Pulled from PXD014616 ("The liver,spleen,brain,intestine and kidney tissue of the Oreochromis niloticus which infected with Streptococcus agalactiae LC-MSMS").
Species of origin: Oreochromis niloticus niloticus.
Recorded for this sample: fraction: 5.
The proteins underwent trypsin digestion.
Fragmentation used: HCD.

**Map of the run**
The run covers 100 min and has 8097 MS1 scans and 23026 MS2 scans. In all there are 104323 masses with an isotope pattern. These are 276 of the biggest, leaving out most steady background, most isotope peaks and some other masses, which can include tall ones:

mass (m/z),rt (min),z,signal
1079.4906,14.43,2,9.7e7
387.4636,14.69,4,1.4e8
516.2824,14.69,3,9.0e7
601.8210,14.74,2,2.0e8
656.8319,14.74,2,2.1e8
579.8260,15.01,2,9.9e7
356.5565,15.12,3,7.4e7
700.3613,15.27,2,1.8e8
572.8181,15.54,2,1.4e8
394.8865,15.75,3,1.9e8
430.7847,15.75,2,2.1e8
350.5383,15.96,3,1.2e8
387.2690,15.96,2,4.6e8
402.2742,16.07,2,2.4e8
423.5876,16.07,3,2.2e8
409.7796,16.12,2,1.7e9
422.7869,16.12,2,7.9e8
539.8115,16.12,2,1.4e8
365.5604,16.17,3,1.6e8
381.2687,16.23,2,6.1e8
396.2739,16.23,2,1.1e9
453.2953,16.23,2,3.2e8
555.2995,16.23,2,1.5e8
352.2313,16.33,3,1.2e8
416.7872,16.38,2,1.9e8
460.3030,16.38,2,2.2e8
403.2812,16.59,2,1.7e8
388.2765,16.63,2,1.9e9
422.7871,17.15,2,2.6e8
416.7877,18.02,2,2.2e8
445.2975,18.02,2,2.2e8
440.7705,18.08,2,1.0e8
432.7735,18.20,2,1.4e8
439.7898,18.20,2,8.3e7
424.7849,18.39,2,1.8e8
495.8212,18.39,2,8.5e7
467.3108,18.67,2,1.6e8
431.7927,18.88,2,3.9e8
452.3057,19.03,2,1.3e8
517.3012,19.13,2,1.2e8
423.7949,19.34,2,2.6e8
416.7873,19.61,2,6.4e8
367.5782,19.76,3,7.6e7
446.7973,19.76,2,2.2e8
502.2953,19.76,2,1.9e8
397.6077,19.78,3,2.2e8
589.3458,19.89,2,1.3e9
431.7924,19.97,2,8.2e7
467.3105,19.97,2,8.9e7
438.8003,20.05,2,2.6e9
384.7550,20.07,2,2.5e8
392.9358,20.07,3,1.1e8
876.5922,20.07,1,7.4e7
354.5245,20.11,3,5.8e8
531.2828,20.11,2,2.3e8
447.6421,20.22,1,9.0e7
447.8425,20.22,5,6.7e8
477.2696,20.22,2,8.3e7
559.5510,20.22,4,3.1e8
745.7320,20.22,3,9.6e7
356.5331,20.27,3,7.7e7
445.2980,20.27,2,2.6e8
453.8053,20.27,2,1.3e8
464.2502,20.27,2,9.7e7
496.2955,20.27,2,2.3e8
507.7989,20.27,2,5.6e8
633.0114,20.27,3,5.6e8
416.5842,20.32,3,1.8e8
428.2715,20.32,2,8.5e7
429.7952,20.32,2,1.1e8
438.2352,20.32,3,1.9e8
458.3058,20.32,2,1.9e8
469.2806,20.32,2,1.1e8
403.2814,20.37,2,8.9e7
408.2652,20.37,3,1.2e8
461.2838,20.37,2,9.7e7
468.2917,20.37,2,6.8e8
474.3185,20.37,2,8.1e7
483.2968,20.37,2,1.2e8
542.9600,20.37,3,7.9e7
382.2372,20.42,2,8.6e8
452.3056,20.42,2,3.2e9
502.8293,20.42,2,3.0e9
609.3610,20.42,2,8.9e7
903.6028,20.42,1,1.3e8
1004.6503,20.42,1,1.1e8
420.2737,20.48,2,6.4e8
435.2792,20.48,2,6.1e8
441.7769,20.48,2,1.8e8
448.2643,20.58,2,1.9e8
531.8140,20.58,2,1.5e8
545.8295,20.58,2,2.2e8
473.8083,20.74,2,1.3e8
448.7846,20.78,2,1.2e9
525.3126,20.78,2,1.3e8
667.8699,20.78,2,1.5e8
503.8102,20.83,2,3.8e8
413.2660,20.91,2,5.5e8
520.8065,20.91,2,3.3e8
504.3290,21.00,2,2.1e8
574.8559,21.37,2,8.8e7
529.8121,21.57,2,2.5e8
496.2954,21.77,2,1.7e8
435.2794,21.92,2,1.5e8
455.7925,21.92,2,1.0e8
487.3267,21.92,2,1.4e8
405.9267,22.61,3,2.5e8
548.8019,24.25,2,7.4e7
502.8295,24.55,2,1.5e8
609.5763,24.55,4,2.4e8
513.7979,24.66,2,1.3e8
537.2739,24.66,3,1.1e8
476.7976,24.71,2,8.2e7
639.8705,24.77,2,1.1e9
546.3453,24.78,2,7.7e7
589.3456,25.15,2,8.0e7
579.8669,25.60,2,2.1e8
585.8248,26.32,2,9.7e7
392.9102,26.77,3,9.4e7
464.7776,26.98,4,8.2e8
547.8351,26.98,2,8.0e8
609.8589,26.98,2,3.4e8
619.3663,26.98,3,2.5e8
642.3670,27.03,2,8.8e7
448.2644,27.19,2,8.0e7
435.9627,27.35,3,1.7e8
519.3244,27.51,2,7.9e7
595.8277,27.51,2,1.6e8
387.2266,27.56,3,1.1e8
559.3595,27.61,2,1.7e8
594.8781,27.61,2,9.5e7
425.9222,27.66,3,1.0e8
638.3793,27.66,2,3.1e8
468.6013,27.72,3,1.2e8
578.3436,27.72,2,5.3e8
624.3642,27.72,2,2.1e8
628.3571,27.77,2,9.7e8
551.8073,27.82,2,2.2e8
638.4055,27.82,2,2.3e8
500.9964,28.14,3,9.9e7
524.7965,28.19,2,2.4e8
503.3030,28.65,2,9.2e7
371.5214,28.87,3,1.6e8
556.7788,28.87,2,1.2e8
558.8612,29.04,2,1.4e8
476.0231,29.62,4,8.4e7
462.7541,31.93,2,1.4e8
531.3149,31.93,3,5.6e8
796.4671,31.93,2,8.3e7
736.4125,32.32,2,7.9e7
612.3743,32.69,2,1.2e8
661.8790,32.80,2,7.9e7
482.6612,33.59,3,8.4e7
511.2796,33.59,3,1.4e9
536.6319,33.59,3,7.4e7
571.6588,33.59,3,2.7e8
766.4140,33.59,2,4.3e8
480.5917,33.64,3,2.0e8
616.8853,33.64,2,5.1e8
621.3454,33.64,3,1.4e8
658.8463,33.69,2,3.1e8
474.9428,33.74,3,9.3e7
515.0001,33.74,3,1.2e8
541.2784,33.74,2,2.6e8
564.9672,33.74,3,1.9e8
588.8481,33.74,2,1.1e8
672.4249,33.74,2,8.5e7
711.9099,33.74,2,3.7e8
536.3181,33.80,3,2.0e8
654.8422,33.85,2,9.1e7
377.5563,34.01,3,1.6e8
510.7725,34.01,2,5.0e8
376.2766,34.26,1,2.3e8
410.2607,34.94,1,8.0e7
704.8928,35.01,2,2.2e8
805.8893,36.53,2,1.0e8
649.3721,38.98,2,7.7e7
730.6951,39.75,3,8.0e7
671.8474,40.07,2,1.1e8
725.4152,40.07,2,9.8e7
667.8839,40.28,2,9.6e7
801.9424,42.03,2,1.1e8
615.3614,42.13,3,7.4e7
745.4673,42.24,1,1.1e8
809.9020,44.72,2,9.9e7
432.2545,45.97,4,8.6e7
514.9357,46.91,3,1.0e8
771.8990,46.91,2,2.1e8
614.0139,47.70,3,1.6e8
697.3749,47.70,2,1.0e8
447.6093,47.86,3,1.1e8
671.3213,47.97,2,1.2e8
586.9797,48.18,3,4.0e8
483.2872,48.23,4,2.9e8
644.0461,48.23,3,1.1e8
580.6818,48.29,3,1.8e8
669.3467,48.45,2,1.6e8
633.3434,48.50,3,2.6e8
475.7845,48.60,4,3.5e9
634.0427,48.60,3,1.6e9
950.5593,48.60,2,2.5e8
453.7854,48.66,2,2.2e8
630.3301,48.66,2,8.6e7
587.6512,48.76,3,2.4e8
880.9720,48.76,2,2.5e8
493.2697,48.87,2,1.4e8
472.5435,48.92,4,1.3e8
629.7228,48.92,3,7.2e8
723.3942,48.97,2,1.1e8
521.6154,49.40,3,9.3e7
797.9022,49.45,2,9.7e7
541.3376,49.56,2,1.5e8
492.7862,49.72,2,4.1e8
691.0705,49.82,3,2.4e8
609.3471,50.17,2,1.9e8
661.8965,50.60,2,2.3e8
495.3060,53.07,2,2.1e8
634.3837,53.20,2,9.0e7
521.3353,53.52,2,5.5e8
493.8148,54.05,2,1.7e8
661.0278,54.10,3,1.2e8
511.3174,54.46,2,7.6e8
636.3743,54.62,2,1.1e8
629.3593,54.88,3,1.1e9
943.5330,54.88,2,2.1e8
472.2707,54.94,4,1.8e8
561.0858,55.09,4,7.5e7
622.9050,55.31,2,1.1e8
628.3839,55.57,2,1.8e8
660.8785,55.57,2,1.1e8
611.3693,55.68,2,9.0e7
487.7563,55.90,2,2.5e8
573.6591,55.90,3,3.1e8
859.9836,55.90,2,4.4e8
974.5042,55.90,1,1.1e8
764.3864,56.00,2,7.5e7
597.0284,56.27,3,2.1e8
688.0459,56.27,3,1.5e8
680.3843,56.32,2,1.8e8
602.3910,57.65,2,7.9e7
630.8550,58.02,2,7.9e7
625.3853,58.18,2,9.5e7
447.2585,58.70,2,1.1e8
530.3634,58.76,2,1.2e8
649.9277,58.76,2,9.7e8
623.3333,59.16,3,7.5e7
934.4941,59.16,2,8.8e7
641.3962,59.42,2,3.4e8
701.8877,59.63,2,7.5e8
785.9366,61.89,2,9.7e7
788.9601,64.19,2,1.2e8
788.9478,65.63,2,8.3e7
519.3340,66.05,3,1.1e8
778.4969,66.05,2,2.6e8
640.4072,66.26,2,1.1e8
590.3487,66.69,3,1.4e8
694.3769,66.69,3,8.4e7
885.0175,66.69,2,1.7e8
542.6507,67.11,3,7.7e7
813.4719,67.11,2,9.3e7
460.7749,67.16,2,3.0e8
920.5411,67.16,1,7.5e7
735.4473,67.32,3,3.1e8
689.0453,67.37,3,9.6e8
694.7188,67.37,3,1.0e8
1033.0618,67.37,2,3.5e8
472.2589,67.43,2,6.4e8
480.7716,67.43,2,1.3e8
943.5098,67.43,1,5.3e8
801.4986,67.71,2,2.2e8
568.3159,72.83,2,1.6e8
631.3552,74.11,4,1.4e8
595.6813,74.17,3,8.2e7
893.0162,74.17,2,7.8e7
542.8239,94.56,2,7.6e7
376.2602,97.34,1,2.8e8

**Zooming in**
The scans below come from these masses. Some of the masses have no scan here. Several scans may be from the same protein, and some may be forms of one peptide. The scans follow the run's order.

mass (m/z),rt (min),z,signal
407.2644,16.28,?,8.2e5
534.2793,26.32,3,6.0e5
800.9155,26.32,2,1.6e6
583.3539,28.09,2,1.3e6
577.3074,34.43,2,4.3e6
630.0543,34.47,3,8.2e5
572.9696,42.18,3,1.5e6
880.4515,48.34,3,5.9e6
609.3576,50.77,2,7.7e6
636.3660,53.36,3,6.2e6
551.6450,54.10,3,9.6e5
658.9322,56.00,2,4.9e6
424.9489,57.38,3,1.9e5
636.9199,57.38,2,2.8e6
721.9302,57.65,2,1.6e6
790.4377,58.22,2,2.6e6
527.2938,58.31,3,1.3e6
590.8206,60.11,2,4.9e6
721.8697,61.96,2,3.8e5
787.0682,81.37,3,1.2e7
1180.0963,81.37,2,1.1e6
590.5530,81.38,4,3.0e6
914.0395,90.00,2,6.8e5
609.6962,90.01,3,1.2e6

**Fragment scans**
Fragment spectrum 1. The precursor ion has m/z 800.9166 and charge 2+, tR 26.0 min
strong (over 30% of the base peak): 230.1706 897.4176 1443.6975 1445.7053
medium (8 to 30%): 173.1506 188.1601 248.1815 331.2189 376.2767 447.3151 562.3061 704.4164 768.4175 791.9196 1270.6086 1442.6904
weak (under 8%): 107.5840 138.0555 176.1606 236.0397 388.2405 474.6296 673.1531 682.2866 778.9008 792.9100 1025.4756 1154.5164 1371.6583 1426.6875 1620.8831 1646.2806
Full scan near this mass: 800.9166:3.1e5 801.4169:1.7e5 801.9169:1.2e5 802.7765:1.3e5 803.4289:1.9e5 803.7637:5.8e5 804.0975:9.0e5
Suggested sequence: [TMT6plex]-TGSSYGDQEAK[TMT6plex]
Confidence in the match: 0.99
Protein: 1-acylglycerol-3-phosphate O-acyltransferase 3 (AGPAT3, I3J9G4)
Ions assigned: cleaved tag 230.1706, b1 331.2189, y1 376.2767, b2 388.2405, y2 447.3151, b4 562.3061, y4 704.4164, b7 897.4176, b8 1025.4756, b9 1154.5164, y10 1270.6086

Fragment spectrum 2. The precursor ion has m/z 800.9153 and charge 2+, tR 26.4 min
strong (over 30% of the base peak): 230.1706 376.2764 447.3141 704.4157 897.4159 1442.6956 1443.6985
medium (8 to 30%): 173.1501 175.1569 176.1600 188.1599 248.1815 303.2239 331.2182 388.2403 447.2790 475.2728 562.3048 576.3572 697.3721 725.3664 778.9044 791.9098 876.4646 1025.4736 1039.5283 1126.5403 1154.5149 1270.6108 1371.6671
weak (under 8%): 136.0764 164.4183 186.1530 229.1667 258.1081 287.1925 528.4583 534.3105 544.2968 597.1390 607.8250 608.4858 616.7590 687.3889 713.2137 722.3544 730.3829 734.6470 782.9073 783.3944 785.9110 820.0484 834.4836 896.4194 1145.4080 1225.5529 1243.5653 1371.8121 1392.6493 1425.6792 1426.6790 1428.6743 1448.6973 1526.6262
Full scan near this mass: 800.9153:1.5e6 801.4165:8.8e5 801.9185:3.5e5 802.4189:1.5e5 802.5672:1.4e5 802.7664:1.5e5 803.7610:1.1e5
Same precursor as scan 1 and at about the same time. The peaks in common include scan 1's b4, b7, b8, b9, y1, y2, y4 and y10.
Suggested sequence: [TMT6plex]-TGSSYGDQEAK[TMT6plex]
Confidence in the match: 0.99
Protein: 1-acylglycerol-3-phosphate O-acyltransferase 3 (AGPAT3, I3J9G4)
Ions assigned: Imm-Y 136.0764, cleaved tag 230.1706, int(QE) 258.1081, a1 303.2239, b1 331.2182, y1 376.2764, b2 388.2403, a3 447.2790, y2 447.3141, b3 475.2728, a4 534.3105, b4-H2O 544.2968, b4 562.3048, y3 576.3572, y4-NH3 687.3889, a5 697.3721, y4 704.4157, b5 725.3664, prec-H2O++ 791.9098, y6 876.4646, b7 897.4159, b8 1025.4736, y7 1039.5283, b9 1154.5149, b10 1225.5529, y10 1270.6108

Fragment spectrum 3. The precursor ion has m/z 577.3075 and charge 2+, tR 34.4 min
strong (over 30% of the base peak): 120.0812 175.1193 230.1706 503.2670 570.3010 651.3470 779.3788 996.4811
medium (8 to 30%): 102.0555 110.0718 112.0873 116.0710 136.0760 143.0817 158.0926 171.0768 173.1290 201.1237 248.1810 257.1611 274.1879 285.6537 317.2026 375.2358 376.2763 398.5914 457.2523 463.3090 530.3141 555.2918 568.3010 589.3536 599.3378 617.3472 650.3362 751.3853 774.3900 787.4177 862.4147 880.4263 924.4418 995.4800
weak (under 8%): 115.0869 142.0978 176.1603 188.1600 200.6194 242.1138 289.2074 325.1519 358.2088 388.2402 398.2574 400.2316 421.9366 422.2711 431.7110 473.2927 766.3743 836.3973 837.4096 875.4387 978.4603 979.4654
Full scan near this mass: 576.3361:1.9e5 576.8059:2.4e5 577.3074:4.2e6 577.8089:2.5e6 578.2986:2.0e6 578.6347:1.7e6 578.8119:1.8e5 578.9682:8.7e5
Suggested sequence: [TMT6plex]-SADFETVR
Confidence in the match: 0.99
Protein: Actin-related protein 2 (ACTR2, I3IY81)
Ions assigned: Imm-E 102.0555, Imm-R-NH3 112.0873, Imm-F 120.0812, y1-NH3 158.0926, int(TV-CO) 173.1290, y1 175.1193, int(TV) 201.1237, cleaved tag 230.1706, y2-NH3 257.1611, y2 274.1879, a1 289.2074, b1 317.2026, y3-NH3 358.2088, y3 375.2358, b2 388.2402, b3 503.2670, prec-H2O++ 568.3010, b4 650.3362, y5 651.3470, a5 751.3853, y6 766.3743, b5 779.3788, y7 837.4096, b6-H2O 862.4147, b6 880.4263

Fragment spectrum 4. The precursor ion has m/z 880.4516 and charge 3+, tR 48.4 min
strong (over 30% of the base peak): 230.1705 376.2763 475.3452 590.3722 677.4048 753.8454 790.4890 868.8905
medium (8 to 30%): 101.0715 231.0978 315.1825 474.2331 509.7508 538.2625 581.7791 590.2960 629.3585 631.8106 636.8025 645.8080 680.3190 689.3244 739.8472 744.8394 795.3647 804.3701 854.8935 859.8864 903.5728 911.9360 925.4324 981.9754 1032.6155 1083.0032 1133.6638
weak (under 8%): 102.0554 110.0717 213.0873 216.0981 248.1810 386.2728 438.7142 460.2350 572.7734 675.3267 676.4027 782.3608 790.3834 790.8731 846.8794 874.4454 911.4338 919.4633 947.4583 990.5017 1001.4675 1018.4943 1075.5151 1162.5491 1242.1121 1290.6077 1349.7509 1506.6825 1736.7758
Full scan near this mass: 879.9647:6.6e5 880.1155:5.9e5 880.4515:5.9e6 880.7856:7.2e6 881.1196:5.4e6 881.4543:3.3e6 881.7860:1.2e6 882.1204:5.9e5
Suggested sequence: [TMT6plex]-RQDNCTAGSQSETEILSDVK[TMT6plex]
Confidence in the match: 0.99
Protein: Nuclear GTPase SLIP-GC (LOC102080332, I3KKD4)
Ions assigned: Imm-Q 101.0715, Imm-E 102.0554, int(ET-H2O) 213.0873, int(SQ) 216.0981, cleaved tag 230.1705, int(ET) 231.0978, b3++ 315.1825, y1 376.2763, b1 386.2728, b6++ 474.2331, y2 475.3452, b7++ 509.7508, b8++ 538.2625, b9-H2O++ 572.7734, b9++ 581.7791, y3 590.3722, b3 629.3585, b10-H2O++ 636.8025, b10++ 645.8080, y4 677.4048, b11-H2O++ 680.3190, b11++ 689.3244, b12-H2O++ 744.8394, b12++ 753.8454, y5 790.4890, b13-H2O++ 795.3647, b13++ 804.3701, b14-H2O++ 859.8864, b14++ 868.8905, prec-H2O+++ 874.4454, y6 903.5728, a6 919.4633, b15++ 925.4324, b6 947.4583, b16++ 981.9754, a7 990.5017, b7-NH3 1001.4675, b7 1018.4943, y7 1032.6155, b8 1075.5151, b18++ 1083.0032, y8 1133.6638, b9 1162.5491, b10 1290.6077, y10 1349.7509, b12 1506.6825, b14 1736.7758

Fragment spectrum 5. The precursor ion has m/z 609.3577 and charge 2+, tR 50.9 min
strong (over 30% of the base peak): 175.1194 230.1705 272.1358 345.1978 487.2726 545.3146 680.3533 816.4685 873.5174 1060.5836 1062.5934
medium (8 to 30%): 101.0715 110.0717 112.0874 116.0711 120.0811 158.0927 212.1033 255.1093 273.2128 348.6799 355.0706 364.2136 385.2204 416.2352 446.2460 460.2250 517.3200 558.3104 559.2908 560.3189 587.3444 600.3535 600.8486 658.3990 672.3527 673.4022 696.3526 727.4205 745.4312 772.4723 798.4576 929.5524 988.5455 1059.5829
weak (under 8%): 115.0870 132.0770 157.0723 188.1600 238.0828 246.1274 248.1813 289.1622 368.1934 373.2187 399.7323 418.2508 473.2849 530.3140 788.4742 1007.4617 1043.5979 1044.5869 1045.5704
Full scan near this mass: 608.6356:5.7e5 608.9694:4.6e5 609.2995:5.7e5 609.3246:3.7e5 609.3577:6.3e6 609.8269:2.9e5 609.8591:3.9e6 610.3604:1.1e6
Suggested sequence: [TMT6plex]-DTVLSALNR
Confidence in the match: 0.99
Protein: Programmed cell death 6-interacting protein (pdcd6ip, I3J204)
Ions assigned: Imm-R-NH3 112.0874, y1-NH3 158.0927, y1 175.1194, cleaved tag 230.1705, y2-NH3 272.1358, y2 289.1622, b1 345.1978, y3-NH3 385.2204, a2 418.2508, b2 446.2460, y4 473.2849, a3 517.3200, b3 545.3146, y5 560.3189, prec-H2O++ 600.3535, prec-NH3++ 600.8486, b4 658.3990, y6 673.4022, b5-H2O 727.4205, b5 745.4312, y7 772.4723, a6 788.4742, b6-H2O 798.4576, b6 816.4685, y8 873.5174, b7 929.5524, b8 1043.5979

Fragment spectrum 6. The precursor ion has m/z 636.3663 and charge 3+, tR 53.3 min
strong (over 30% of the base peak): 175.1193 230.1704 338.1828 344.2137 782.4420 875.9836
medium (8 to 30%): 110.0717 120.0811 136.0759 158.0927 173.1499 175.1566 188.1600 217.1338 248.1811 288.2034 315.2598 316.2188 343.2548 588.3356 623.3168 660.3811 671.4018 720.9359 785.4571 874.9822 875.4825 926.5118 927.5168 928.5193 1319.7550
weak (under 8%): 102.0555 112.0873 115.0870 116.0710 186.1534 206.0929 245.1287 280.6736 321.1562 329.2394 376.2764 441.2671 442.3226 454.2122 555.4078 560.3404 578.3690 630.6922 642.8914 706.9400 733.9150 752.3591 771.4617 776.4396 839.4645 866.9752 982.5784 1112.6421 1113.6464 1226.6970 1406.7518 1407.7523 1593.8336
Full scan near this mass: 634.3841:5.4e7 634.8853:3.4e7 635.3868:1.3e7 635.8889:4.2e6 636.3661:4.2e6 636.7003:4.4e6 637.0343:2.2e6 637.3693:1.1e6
Suggested sequence: [TMT6plex]-NPFPLK[TMT6plex]EGVEYR
Confidence in the match: 0.99
Protein: Rho GDP-dissociation inhibitor 1 (ARHGDIA, A0A669ESU4)
Ions assigned: Imm-E 102.0555, Imm-R-NH3 112.0873, Imm-F 120.0811, Imm-Y 136.0759, y1-NH3 158.0927, y1 175.1193, int(PF-CO) 217.1338, cleaved tag 230.1704, int(PF) 245.1287, a1 316.2188, y2-NH3 321.1562, y2 338.1828, b1 344.2137, b2 441.2671, a3 560.3404, b6++ 578.3690, b3 588.3356, y5 623.3168, prec-NH3+++ 630.6922, b7++ 642.8914, y9++ 660.3811, b8++ 671.4018, b9++ 720.9359, y10++ 733.9150, y6 752.3591, y11++ 782.4420, b10++ 785.4571, y9 1319.7550

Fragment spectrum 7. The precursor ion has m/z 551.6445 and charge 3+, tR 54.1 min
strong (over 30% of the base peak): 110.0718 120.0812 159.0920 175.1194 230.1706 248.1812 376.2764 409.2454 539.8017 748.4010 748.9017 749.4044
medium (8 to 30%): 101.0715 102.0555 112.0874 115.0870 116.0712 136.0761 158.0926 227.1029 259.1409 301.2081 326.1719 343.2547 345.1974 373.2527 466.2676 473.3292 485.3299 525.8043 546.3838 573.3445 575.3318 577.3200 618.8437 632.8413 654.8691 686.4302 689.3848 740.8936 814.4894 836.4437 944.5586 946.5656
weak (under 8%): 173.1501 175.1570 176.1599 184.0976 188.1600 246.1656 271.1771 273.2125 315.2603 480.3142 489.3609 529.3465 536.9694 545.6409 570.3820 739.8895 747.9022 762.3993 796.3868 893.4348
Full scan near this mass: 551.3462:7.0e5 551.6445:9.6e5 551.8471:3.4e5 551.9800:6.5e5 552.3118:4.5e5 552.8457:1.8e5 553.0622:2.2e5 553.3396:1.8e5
Suggested sequence: [TMT6plex]-DK[TMT6plex]DNFWLTR
Confidence in the match: 0.99
Protein: Actin-related protein 2 (ACTR2, I3IY81)
Ions assigned: Imm-R-NH3 112.0874, Imm-F 120.0812, y1-NH3 158.0926, Imm-W 159.0920, y1 175.1194, cleaved tag 230.1706, y2-NH3 259.1409, b1 345.1974, b3++ 409.2454, b4++ 466.2676, b5++ 539.8017, prec-H2O+++ 545.6409, y4 575.3318, b6++ 632.8413, y8++ 654.8691, b7++ 689.3848, y6 836.4437

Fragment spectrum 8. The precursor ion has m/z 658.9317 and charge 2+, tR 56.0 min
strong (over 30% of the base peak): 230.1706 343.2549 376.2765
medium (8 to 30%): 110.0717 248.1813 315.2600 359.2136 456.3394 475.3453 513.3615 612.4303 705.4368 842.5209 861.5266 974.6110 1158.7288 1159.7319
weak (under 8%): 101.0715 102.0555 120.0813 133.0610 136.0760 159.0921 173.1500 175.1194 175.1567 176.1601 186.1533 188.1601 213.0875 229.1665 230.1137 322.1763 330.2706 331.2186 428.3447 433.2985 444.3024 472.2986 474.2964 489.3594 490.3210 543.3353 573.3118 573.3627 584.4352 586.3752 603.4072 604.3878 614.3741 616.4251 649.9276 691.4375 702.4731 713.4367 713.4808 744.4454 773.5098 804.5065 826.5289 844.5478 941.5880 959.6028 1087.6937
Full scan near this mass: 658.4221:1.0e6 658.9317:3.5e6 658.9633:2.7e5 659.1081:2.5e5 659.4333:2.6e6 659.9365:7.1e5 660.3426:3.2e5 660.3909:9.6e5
Suggested sequence: [TMT6plex]-LIGVTEVK[TMT6plex]
Confidence in the match: 0.99
Protein: 1-acylglycerol-3-phosphate O-acyltransferase 3 (AGPAT3, I3J9G4)
Ions assigned: Imm-E 102.0555, cleaved tag 230.1706, a1 315.2600, b1 343.2549, y1 376.2765, a2 428.3447, b2 456.3394, y2 475.3453, b3 513.3615, a4 584.4352, y3-H2O 586.3752, y3 604.3878, b4 612.4303, prec-H2O++ 649.9276, y4 705.4368, b5 713.4808, y5 804.5065, b6 842.5209, y6 861.5266, b7 941.5880, y7 974.6110

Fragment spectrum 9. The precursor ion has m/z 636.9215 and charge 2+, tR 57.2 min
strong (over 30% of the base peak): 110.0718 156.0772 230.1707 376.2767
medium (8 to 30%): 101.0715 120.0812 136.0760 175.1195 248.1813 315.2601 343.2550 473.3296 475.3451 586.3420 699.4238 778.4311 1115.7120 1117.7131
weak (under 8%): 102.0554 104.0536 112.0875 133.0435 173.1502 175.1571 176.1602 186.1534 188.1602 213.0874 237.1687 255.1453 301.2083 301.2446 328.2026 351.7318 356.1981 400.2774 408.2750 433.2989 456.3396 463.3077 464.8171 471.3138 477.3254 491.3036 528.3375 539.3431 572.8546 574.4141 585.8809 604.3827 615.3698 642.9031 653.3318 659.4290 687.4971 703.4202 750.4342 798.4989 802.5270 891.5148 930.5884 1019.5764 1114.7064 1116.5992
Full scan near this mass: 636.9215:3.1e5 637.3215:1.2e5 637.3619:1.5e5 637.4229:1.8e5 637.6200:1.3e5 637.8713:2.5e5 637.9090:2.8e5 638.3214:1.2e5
Suggested sequence: [TMT6plex]-LQDIVVK[TMT6plex]
Confidence in the match: 0.85
Runners-up: [TMT6plex]-LQDLVVK[TMT6plex] (prob. 0.15)
I/L variants: identical fragment masses.
Protein: Importin 9 (IPO9, A0A669F7Q2)
Ions assigned (best match): Imm-Q 101.0715, cleaved tag 230.1707, a1 315.2601, b1 343.2550, y1 376.2767, b2 471.3138, y2 475.3451, y3 574.4141, b3 586.3420, y4 687.4971, b4 699.4238, b5 798.4989, y5 802.5270, y6 930.5884

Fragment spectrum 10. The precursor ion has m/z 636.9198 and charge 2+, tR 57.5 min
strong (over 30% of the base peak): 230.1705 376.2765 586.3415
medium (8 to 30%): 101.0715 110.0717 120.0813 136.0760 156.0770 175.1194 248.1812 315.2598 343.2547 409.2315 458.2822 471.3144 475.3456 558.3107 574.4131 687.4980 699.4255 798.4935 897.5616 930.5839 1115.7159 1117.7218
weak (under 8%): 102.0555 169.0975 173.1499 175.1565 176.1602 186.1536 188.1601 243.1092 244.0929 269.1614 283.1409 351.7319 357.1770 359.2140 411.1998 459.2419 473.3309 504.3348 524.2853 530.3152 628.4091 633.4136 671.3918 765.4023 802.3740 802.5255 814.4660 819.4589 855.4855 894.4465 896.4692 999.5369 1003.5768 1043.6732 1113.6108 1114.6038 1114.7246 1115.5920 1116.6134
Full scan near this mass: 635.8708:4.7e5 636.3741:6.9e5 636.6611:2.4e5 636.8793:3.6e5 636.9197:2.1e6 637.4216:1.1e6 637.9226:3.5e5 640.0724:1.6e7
Same precursor as scan 9 and at about the same time. Recurring here: that scan's b4, b5, y1, y2, y3, y4, y5 and y6.
Suggested sequence: [TMT6plex]-LQDIVVK[TMT6plex]
Confidence in the match: 0.85
Runners-up: [TMT6plex]-LQDLVVK[TMT6plex] (prob. 0.15)
I/L variants: identical fragment masses.
Protein: Importin 9 (IPO9, A0A669F7Q2)
Ions assigned (best match): Imm-Q 101.0715, cleaved tag 230.1705, a1 315.2598, b1 343.2547, int(QDI) 357.1770, y1 376.2765, b2 471.3144, y2 475.3456, y3 574.4131, b3 586.3415, prec-NH3++ 628.4091, y4 687.4980, b4 699.4255, b5 798.4935, y5 802.5255, b6 897.5616, y6 930.5839

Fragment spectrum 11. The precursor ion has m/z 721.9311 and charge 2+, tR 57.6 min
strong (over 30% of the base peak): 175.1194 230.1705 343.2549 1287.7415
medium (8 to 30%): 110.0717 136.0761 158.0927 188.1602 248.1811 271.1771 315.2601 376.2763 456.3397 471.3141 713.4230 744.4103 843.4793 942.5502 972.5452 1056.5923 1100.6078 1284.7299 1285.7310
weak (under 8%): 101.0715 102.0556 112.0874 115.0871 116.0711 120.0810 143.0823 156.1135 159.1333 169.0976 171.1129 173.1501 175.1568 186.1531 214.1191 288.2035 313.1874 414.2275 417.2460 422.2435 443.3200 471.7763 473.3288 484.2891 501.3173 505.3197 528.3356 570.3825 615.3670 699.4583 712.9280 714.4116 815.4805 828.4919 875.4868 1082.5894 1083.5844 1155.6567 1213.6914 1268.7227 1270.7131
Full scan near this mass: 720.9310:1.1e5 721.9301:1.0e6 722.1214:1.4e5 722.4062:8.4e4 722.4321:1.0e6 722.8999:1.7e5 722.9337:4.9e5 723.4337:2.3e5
Suggested sequence: [TMT6plex]-LQGSEVVNVLR
Confidence in the match: 0.99
Protein: Programmed cell death 6-interacting protein (pdcd6ip, I3J204)
Ions assigned: Imm-Q 101.0715, Imm-E 102.0556, Imm-R-NH3 112.0874, y1-NH3 158.0927, y1 175.1194, int(VN) 214.1191, cleaved tag 230.1705, y2-NH3 271.1771, y2 288.2035, int(VVN) 313.1874, a1 315.2601, b1 343.2549, a2 443.3200, b2 471.3141, y4-NH3 484.2891, y4 501.3173, b3 528.3356, b4 615.3670, y6 699.4583, prec-H2O++ 712.9280, prec-NH3++ 713.4230, b5 744.4103, a6 815.4805, y7 828.4919, b6 843.4793, b7 942.5502, y9 972.5452, b8 1056.5923, y10-H2O 1082.5894, y10-NH3 1083.5844, y10 1100.6078, b9 1155.6567

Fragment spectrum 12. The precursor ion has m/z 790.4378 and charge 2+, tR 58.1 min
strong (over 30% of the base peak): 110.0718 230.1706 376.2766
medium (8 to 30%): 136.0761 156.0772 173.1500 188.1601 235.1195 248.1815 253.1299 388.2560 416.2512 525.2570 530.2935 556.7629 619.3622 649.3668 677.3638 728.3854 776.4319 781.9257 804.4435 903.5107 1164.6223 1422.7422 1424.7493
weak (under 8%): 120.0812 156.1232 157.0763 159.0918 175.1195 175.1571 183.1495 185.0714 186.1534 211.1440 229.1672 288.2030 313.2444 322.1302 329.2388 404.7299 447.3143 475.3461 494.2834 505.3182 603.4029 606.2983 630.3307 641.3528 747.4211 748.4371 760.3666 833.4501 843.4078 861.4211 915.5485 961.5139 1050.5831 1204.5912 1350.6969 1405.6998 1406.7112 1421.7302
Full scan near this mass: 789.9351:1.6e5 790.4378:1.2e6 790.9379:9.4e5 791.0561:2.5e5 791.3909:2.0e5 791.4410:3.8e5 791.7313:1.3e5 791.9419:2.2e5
Suggested sequence: [TMT6plex]-WNFVGQNEK[TMT6plex]
Confidence in the match: 0.99
Protein: Dedicator of cytokinesis 2 (DOCK2, A0A669D3I7)
Ions assigned: Imm-F 120.0812, Imm-W 159.0918, cleaved tag 230.1706, y1 376.2766, a1 388.2560, b1 416.2512, y2 505.3182, b2 530.2935, y3 619.3622, a3 649.3668, b3 677.3638, y4 747.4211, a4 748.4371, b4 776.4319, prec-NH3++ 781.9257, y5 804.4435, b5 833.4501, y6 903.5107, b6 961.5139, y7 1050.5831, y8 1164.6223, b8 1204.5912

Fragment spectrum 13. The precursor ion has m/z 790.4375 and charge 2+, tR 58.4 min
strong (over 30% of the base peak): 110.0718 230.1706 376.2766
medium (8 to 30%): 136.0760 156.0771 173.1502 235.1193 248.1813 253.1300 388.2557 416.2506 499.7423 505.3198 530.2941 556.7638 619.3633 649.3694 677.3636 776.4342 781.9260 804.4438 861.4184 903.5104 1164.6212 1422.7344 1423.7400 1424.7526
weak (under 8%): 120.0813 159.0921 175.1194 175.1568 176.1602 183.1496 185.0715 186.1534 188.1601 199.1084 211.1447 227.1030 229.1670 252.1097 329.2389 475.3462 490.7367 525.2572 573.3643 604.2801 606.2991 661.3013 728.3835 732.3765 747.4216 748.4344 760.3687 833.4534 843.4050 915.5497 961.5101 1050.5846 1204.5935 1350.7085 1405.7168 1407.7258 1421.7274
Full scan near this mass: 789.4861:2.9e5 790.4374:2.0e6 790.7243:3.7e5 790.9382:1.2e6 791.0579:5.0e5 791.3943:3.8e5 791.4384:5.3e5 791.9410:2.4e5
The same precursor as scan 12 and at about the same time. Shared peaks include scan 12's y1, y2, y3, y4, y5, y6, y7 and y8.
Suggested sequence: [TMT6plex]-WNFVGQNEK[TMT6plex]
Confidence in the match: 0.99
Protein: Dedicator of cytokinesis 2 (DOCK2, A0A669D3I7)
Ions assigned: Imm-F 120.0813, Imm-W 159.0921, cleaved tag 230.1706, y1 376.2766, a1 388.2557, b1 416.2506, y2 505.3198, b2 530.2941, y3 619.3633, a3 649.3694, b3 677.3636, y4 747.4216, a4 748.4344, b4 776.4342, prec-NH3++ 781.9260, y5 804.4438, b5 833.4534, y6 903.5104, b6 961.5101, y7 1050.5846, y8 1164.6212, b8 1204.5935

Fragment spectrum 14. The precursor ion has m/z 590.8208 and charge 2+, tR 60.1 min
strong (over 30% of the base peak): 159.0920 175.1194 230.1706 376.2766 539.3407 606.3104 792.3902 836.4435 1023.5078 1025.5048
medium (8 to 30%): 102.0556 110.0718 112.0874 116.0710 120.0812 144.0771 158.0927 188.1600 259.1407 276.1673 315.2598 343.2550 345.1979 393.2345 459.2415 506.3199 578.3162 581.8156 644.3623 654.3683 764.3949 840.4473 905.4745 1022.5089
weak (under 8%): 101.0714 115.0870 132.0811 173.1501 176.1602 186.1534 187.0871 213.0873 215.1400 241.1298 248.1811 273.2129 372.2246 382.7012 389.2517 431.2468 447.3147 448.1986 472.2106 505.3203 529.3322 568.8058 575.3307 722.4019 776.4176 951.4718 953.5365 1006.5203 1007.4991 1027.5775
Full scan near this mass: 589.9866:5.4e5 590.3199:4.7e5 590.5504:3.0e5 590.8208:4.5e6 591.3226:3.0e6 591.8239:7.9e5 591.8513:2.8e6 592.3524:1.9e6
Against scan 7, the neutral mass is about 472.28 Da lighter. Shared peaks include that scan's b1, y1, y4 and y6.
Suggested sequence: [TMT6plex]-DNFWLTR
Confidence in the match: 0.99
Protein: Actin-related protein 2 (ACTR2, I3IY81)
Ions assigned: Imm-R-NH3 112.0874, Imm-F 120.0812, y1-NH3 158.0927, Imm-W 159.0920, y1 175.1194, int(LT) 215.1400, cleaved tag 230.1706, y2-NH3 259.1407, y2 276.1673, b1 345.1979, y3-NH3 372.2246, y3 389.2517, a2 431.2468, int(NFW) 448.1986, b2 459.2415, y4 575.3307, a3 578.3162, prec-H2O++ 581.8156, b3 606.3104, y5 722.4019, a4 764.3949, b4 792.3902, y6 836.4435, b5 905.4745, b6 1006.5203

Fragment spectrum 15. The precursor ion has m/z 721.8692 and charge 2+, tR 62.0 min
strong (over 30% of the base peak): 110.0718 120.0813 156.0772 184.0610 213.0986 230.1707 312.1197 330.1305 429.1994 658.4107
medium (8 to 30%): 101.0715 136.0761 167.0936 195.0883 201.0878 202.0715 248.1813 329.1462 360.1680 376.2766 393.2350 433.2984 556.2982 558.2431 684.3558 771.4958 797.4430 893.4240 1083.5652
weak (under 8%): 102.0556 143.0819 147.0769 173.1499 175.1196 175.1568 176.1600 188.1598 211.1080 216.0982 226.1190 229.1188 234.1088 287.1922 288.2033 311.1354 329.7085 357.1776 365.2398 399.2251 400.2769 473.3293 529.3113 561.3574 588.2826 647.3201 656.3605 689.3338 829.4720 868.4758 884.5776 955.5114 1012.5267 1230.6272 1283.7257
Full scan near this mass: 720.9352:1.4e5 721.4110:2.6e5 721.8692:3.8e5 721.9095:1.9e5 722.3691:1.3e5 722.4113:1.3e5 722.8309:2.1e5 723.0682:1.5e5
Suggested sequence: [TMT6plex]-YYQLASGAFGH
Confidence in the match: 0.99
Protein: Programmed cell death 6-interacting protein (pdcd6ip, I3J204)
Ions assigned: Imm-Q 101.0715, Imm-H 110.0718, Imm-F 120.0813, Imm-Y 136.0761, y1 156.0772, y2-H2O 195.0883, y2 213.0986, int(ASG) 216.0982, cleaved tag 230.1707, y3 360.1680, a1 365.2398, b1 393.2350, b2 556.2982, a3 656.3605, b3 684.3558, b4 797.4430, b5 868.4758, b6 955.5114, b7 1012.5267, b8 1083.5652, b9 1230.6272

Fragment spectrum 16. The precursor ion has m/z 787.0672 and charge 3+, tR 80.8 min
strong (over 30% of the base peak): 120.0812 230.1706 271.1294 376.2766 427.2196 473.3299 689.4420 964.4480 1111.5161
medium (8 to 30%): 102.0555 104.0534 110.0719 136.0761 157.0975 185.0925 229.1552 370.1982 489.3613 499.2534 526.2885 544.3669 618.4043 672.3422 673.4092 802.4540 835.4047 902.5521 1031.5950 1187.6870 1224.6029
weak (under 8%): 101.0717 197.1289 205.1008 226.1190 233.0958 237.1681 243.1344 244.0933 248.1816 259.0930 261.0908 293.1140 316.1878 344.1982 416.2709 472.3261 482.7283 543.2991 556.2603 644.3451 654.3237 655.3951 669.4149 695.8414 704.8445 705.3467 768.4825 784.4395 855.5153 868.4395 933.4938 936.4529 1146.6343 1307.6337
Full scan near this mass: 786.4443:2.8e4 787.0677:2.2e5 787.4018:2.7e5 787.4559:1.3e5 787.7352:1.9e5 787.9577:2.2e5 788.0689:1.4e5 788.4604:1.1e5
Suggested sequence: [TMT6plex]-PSEEYEFLTTMEEAPK[TMT6plex]
Confidence in the match: 0.99
Protein: Rho GDP-dissociation inhibitor 1 (ARHGDIA, A0A669ESU4)
Ions assigned: Imm-E 102.0555, Imm-M 104.0534, Imm-F 120.0812, Imm-Y 136.0761, int(TM-CO) 205.1008, cleaved tag 230.1706, int(TM) 233.0958, y2++ 237.1681, int(EE) 259.0930, int(ME) 261.0908, int(EY) 293.1140, int(LTT) 316.1878, y1 376.2766, y2 473.3299, b3 543.2991, y3 544.3669, a4 644.3451, y4-H2O 655.3951, b4 672.3422, y4 673.4092, y5-H2O 784.4395, y5 802.4540, b5 835.4047, y6 933.4938, a6 936.4529, b6 964.4480, b7 1111.5161, b8 1224.6029, b9-H2O 1307.6337

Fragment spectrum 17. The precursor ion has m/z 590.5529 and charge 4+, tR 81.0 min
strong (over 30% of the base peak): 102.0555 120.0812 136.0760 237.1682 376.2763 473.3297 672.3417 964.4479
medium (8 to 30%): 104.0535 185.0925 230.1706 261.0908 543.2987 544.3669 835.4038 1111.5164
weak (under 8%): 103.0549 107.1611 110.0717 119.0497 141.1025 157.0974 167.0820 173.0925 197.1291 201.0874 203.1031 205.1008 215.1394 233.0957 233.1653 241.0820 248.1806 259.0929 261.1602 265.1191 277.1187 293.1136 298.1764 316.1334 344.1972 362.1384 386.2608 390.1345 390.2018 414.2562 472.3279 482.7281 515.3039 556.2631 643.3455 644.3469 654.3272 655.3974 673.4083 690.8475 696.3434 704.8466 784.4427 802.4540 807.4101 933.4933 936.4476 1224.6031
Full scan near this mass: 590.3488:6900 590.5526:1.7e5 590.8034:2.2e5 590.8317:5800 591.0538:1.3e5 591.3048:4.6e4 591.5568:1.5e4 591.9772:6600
Same neutral mass as scan 16, in a different charge state and at about the same time. Shared peaks include that scan's b8, y1, y2, y2++, y3, y4, y5 and y6.
Suggested sequence: [TMT6plex]-PSEEYEFLTTMEEAPK[TMT6plex]
Confidence in the match: 0.99
Protein: Rho GDP-dissociation inhibitor 1 (ARHGDIA, A0A669ESU4)
Ions assigned: Imm-E 102.0555, Imm-M 104.0535, Imm-F 120.0812, Imm-Y 136.0760, int(EA-CO) 173.0925, int(TT-H2O) 185.0925, int(LT-H2O) 197.1291, int(EA) 201.0874, int(TT) 203.1031, int(TM-CO) 205.1008, int(LT) 215.1394, cleaved tag 230.1706, int(TM) 233.0957, int(FL-CO) 233.1653, y2++ 237.1682, int(EE-H2O) 241.0820, int(EE) 259.0929, int(ME) 261.0908, int(FL) 261.1602, int(EY-CO) 265.1191, int(EF) 277.1187, int(EY) 293.1136, int(TME) 362.1384, y1 376.2763, a2 386.2608, int(MEE) 390.1345, int(EFL) 390.2018, b2 414.2562, y2 473.3297, a3 515.3039, b3 543.2987, y3 544.3669, a4 644.3469, b4-H2O 654.3272, y4-H2O 655.3974, b4 672.3417, y4 673.4083, y5-H2O 784.4427, y5 802.4540, a5 807.4101, b5 835.4038, y6 933.4933, a6 936.4476, b6 964.4479, b7 1111.5164, b8 1224.6031

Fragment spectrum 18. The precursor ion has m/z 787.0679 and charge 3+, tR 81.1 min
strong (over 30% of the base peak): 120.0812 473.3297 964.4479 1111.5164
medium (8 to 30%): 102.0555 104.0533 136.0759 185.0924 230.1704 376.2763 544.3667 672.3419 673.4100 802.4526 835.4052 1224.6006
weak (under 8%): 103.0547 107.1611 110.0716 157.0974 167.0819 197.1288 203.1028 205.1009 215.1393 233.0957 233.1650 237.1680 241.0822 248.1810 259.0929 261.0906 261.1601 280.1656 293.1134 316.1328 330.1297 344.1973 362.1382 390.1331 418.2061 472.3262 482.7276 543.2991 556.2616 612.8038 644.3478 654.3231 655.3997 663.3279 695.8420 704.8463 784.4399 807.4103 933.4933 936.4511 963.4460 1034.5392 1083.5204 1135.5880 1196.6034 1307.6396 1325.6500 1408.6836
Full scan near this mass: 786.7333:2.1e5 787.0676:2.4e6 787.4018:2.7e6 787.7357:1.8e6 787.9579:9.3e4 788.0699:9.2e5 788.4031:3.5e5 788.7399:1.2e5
Same neutral mass as scan 17, in a different charge state and at about the same time. Recurring here: that scan's b8, y1, y2, y2++, y3, y4, y5 and y6.
Suggested sequence: [TMT6plex]-PSEEYEFLTTMEEAPK[TMT6plex]
Confidence in the match: 0.99
Protein: Rho GDP-dissociation inhibitor 1 (ARHGDIA, A0A669ESU4)
Ions assigned: Imm-E 102.0555, Imm-M 104.0533, Imm-F 120.0812, Imm-Y 136.0759, int(TT-H2O) 185.0924, int(LT-H2O) 197.1288, int(TT) 203.1028, int(TM-CO) 205.1009, int(LT) 215.1393, cleaved tag 230.1704, int(TM) 233.0957, int(FL-CO) 233.1650, y2++ 237.1680, int(EE-H2O) 241.0822, int(EE) 259.0929, int(ME) 261.0906, int(FL) 261.1601, int(EY) 293.1134, int(EEA) 330.1297, int(TME) 362.1382, y1 376.2763, int(MEE) 390.1331, y2 473.3297, b3 543.2991, y3 544.3667, a4 644.3478, y4-H2O 655.3997, b4 672.3419, y4 673.4100, y5-H2O 784.4399, y5 802.4526, a5 807.4103, b5 835.4052, y6 933.4933, a6 936.4511, b6 964.4479, y7 1034.5392, a7 1083.5204, b7 1111.5164, y8 1135.5880, a8 1196.6034, b8 1224.6006, b9-H2O 1307.6396, b9 1325.6500, b10-H2O 1408.6836

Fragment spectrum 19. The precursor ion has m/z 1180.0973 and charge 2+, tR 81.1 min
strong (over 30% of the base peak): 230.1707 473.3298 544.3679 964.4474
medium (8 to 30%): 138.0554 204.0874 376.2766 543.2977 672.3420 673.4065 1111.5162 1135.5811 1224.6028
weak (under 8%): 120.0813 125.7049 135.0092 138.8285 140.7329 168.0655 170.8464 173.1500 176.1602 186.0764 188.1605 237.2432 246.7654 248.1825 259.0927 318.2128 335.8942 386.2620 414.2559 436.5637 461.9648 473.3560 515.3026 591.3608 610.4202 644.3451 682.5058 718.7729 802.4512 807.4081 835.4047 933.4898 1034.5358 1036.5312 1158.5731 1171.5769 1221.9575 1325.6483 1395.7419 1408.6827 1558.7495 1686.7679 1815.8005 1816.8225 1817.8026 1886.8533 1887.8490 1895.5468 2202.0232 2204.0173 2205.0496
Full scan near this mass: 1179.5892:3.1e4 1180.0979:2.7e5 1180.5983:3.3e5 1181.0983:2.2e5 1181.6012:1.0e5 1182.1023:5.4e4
Same neutral mass as scan 16, in a different charge state and at about the same time. Recurring here: that scan's b7, b8, y1, y2, y3, y4, y5 and y6.
Suggested sequence: [TMT6plex]-PSEEYEFLTTMEEAPK[TMT6plex]
Confidence in the match: 0.99
Protein: Rho GDP-dissociation inhibitor 1 (ARHGDIA, A0A669ESU4)
Ions assigned: Imm-F 120.0813, cleaved tag 230.1707, int(EE) 259.0927, y1 376.2766, a2 386.2620, b2 414.2559, y2 473.3298, a3 515.3026, b3 543.2977, y3 544.3679, a4 644.3451, b4 672.3420, y4 673.4065, y5 802.4512, a5 807.4081, b5 835.4047, y6 933.4898, b6 964.4474, y7 1034.5358, b7 1111.5162, y8 1135.5811, prec-NH3++ 1171.5769, b8 1224.6028, b9 1325.6483, y10 1395.7419, b10-H2O 1408.6827, b12 1686.7679, b14 1886.8533, b14 isotope 1887.8490

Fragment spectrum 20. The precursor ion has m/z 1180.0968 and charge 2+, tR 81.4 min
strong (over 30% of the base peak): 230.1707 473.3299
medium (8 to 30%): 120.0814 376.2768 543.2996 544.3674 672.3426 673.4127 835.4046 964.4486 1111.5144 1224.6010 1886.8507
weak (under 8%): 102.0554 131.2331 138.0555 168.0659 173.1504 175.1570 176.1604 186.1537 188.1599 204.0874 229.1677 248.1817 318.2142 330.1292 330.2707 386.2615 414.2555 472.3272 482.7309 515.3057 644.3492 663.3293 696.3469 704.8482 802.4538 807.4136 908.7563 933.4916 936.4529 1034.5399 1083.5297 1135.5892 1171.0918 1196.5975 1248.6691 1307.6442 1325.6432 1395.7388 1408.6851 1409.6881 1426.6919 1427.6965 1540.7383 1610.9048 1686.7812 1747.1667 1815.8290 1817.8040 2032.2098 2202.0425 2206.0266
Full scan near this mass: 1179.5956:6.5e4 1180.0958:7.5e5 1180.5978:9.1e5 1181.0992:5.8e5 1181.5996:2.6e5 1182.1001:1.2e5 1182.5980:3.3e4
The same neutral mass as scan 16, at another charge. The peaks in common include that scan's b7, b8, y1, y2, y3, y4, y5 and y6.
Suggested sequence: [TMT6plex]-PSEEYEFLTTMEEAPK[TMT6plex]
Confidence in the match: 0.99
Protein: Rho GDP-dissociation inhibitor 1 (ARHGDIA, A0A669ESU4)
Ions assigned: Imm-E 102.0554, Imm-F 120.0814, cleaved tag 230.1707, int(EEA) 330.1292, y1 376.2768, a2 386.2615, b2 414.2555, y2 473.3299, a3 515.3057, b3 543.2996, y3 544.3674, a4 644.3492, b4 672.3426, y4 673.4127, y5 802.4538, a5 807.4136, b5 835.4046, y6 933.4916, a6 936.4529, b6 964.4486, y7 1034.5399, b7 1111.5144, y8 1135.5892, prec-H2O++ 1171.0918, b8 1224.6010, y9 1248.6691, b9-H2O 1307.6442, b9 1325.6432, y10 1395.7388, b10-H2O 1408.6851, b10-H2O isotope 1409.6881, b10 1426.6919, b12 1686.7812, b13 1815.8290, b14 1886.8507

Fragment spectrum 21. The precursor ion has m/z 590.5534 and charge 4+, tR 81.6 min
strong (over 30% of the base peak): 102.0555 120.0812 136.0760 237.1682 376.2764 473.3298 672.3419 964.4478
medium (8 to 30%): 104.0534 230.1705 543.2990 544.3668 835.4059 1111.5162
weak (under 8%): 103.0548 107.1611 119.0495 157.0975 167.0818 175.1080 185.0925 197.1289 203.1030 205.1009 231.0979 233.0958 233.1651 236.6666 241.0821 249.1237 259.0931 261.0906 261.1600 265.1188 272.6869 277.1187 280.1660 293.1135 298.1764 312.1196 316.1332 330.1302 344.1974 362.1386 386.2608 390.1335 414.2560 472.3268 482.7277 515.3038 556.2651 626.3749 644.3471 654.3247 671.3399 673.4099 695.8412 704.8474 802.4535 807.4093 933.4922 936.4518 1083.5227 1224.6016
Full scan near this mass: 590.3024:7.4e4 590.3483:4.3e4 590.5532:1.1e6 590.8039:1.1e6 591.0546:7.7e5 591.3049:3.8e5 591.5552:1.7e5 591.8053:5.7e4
The same precursor as scan 17. The peaks in common include scan 17's b8, y1, y2, y2++, y3, y4, y5 and y6.
Suggested sequence: [TMT6plex]-PSEEYEFLTTMEEAPK[TMT6plex]
Confidence in the match: 0.99
Protein: Rho GDP-dissociation inhibitor 1 (ARHGDIA, A0A669ESU4)
Ions assigned: Imm-E 102.0555, Imm-M 104.0534, Imm-F 120.0812, Imm-Y 136.0760, int(TT-CO) 175.1080, int(TT-H2O) 185.0925, int(TT) 203.1030, int(TM-CO) 205.1009, cleaved tag 230.1705, int(EE-CO) 231.0979, int(TM) 233.0958, int(FL-CO) 233.1651, y2++ 237.1682, int(EE-H2O) 241.0821, int(EF-CO) 249.1237, int(EE) 259.0931, int(ME) 261.0906, int(FL) 261.1600, int(EY-CO) 265.1188, y3++ 272.6869, int(EF) 277.1187, int(EY) 293.1135, int(EEA-H2O) 312.1196, int(EEA) 330.1302, int(TME) 362.1386, y1 376.2764, a2 386.2608, int(MEE) 390.1335, b2 414.2560, y2 473.3298, a3 515.3038, b3 543.2990, y3 544.3668, a4 644.3471, b4-H2O 654.3247, b4 672.3419, y4 673.4099, y5 802.4535, a5 807.4093, b5 835.4059, y6 933.4922, a6 936.4518, b6 964.4478, a7 1083.5227, b7 1111.5162, b8 1224.6016

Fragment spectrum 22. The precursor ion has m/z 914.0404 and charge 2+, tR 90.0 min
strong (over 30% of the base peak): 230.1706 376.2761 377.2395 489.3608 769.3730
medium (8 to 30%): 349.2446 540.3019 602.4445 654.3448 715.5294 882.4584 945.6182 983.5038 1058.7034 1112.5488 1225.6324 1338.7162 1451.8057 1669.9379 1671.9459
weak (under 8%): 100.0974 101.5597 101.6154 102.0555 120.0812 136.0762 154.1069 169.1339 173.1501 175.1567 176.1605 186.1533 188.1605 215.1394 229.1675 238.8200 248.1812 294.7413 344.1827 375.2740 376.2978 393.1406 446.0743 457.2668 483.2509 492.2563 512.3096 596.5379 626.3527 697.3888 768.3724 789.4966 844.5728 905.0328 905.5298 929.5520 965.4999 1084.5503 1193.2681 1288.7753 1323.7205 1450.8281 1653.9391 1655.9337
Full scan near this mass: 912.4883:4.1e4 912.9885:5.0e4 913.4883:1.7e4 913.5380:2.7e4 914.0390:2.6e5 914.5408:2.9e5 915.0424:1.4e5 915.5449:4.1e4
Suggested sequence: [TMT6plex]-FYNDLTEILLK[TMT6plex]
Confidence in the match: 0.99
Protein: Programmed cell death 6-interacting protein (pdcd6ip, I3J204)
Ions assigned: Imm-E 102.0555, Imm-F 120.0812, Imm-Y 136.0762, int(LT) 215.1394, cleaved tag 230.1706, int(LTE) 344.1827, a1 349.2446, y1 376.2761, b1 377.2395, int(YND) 393.1406, int(LTEI) 457.2668, y2 489.3608, a2 512.3096, b2 540.3019, y3 602.4445, a3 626.3527, b3 654.3448, y4 715.5294, b4 769.3730, y5 844.5728, b5 882.4584, prec-H2O++ 905.0328, prec-NH3++ 905.5298, y6 945.6182, b6-H2O 965.4999, b6 983.5038, y7 1058.7034, a7 1084.5503, b7 1112.5488, b8 1225.6324, b9 1338.7162, y10 1450.8281, b10 1451.8057

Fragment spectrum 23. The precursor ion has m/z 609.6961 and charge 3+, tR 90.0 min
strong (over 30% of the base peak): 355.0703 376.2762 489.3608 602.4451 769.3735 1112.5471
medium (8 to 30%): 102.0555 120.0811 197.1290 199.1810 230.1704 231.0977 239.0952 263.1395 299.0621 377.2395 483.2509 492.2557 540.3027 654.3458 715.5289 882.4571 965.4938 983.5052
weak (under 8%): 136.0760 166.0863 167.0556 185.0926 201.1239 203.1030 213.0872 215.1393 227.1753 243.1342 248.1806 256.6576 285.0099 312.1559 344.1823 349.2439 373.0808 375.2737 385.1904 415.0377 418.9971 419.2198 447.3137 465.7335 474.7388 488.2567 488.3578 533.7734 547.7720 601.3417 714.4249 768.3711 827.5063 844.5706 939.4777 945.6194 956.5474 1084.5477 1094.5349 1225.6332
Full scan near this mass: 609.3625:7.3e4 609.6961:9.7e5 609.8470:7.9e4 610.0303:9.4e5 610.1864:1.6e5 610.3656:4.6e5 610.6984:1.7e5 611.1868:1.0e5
The same neutral mass as scan 22, at another charge and at about the same time. The peaks in common include scan 22's b7, b8, y1, y2, y3, y4, y5 and y6.
Suggested sequence: [TMT6plex]-FYNDLTEILLK[TMT6plex]
Confidence in the match: 0.99
Protein: Programmed cell death 6-interacting protein (pdcd6ip, I3J204)
Ions assigned: Imm-E 102.0555, Imm-F 120.0811, Imm-Y 136.0760, int(LT-H2O) 197.1290, int(IL-CO) 199.1810, int(TE-CO) 203.1030, int(TE-H2O) 213.0872, int(LT) 215.1393, int(IL) 227.1753, cleaved tag 230.1704, int(TE) 231.0977, int(EI) 243.1342, int(LTE) 344.1823, a1 349.2439, y1 376.2762, b1 377.2395, y2 489.3608, b2 540.3027, y3 602.4451, b3 654.3458, y4 715.5289, b4 769.3735, y5 844.5706, b5 882.4571, y6 945.6194, b6-H2O 965.4938, b6 983.5052, a7 1084.5477, b7-H2O 1094.5349, b7 1112.5471, b8 1225.6332

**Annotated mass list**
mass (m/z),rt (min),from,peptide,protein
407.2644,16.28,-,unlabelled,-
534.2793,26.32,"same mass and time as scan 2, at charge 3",[TMT6plex]-TGSSYGDQEAK[TMT6plex],AGPAT3
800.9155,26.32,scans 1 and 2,[TMT6plex]-TGSSYGDQEAK[TMT6plex],AGPAT3
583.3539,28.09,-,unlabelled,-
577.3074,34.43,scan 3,[TMT6plex]-SADFETVR,ACTR2
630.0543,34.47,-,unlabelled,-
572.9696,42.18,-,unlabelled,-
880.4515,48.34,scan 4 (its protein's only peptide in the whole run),[TMT6plex]-RQDNCTAGSQSETEILSDVK[TMT6plex],Nuclear GTPase SLIP-GC (I3KKD4) (rests on one peptide)
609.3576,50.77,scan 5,[TMT6plex]-DTVLSALNR,pdcd6ip
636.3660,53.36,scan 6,[TMT6plex]-NPFPLK[TMT6plex]EGVEYR,ARHGDIA
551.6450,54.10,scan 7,[TMT6plex]-DK[TMT6plex]DNFWLTR,ACTR2
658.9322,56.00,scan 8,[TMT6plex]-LIGVTEVK[TMT6plex],AGPAT3
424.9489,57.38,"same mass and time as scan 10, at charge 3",[TMT6plex]-LQDIVVK[TMT6plex],IPO9
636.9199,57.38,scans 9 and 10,[TMT6plex]-LQDIVVK[TMT6plex],IPO9
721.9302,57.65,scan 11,[TMT6plex]-LQGSEVVNVLR,pdcd6ip
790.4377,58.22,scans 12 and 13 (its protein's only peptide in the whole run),[TMT6plex]-WNFVGQNEK[TMT6plex],DOCK2 (rests on one peptide)
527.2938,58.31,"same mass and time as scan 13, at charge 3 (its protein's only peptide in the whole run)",[TMT6plex]-WNFVGQNEK[TMT6plex],DOCK2 (rests on one peptide)
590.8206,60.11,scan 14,[TMT6plex]-DNFWLTR,ACTR2
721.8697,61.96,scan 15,[TMT6plex]-YYQLASGAFGH,pdcd6ip
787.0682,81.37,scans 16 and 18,[TMT6plex]-PSEEYEFLTTMEEAPK[TMT6plex],ARHGDIA
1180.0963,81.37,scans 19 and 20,[TMT6plex]-PSEEYEFLTTMEEAPK[TMT6plex],ARHGDIA
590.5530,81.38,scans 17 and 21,[TMT6plex]-PSEEYEFLTTMEEAPK[TMT6plex],ARHGDIA
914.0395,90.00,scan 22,[TMT6plex]-FYNDLTEILLK[TMT6plex],pdcd6ip
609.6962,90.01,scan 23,[TMT6plex]-FYNDLTEILLK[TMT6plex],pdcd6ip

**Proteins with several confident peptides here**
- Scans 1, 2 and 8: 2 peptides of 1-acylglycerol-3-phosphate O-acyltransferase 3 (AGPAT3, I3J9G4). These scans cover residues 355-362 and 364-374 of its 377 residues.
- Scans 3, 7 and 14: 3 peptides of Actin-related protein 2 (ACTR2, I3IY81). These scans cover residues 212-219 and 372-380 of its 399 residues.
- Scans 5, 11, 15, 22 and 23: 4 peptides of Programmed cell death 6-interacting protein (pdcd6ip, I3J204). These scans cover residues 151-161, 164-172, 547-557 and 680-690 of its 884 residues.
- Scans 6, 16, 17, 18, 19, 20 and 21: 2 peptides of Rho GDP-dissociation inhibitor 1 (ARHGDIA, A0A669ESU4). These scans cover residues 101-112 and 154-169 of its 206 residues.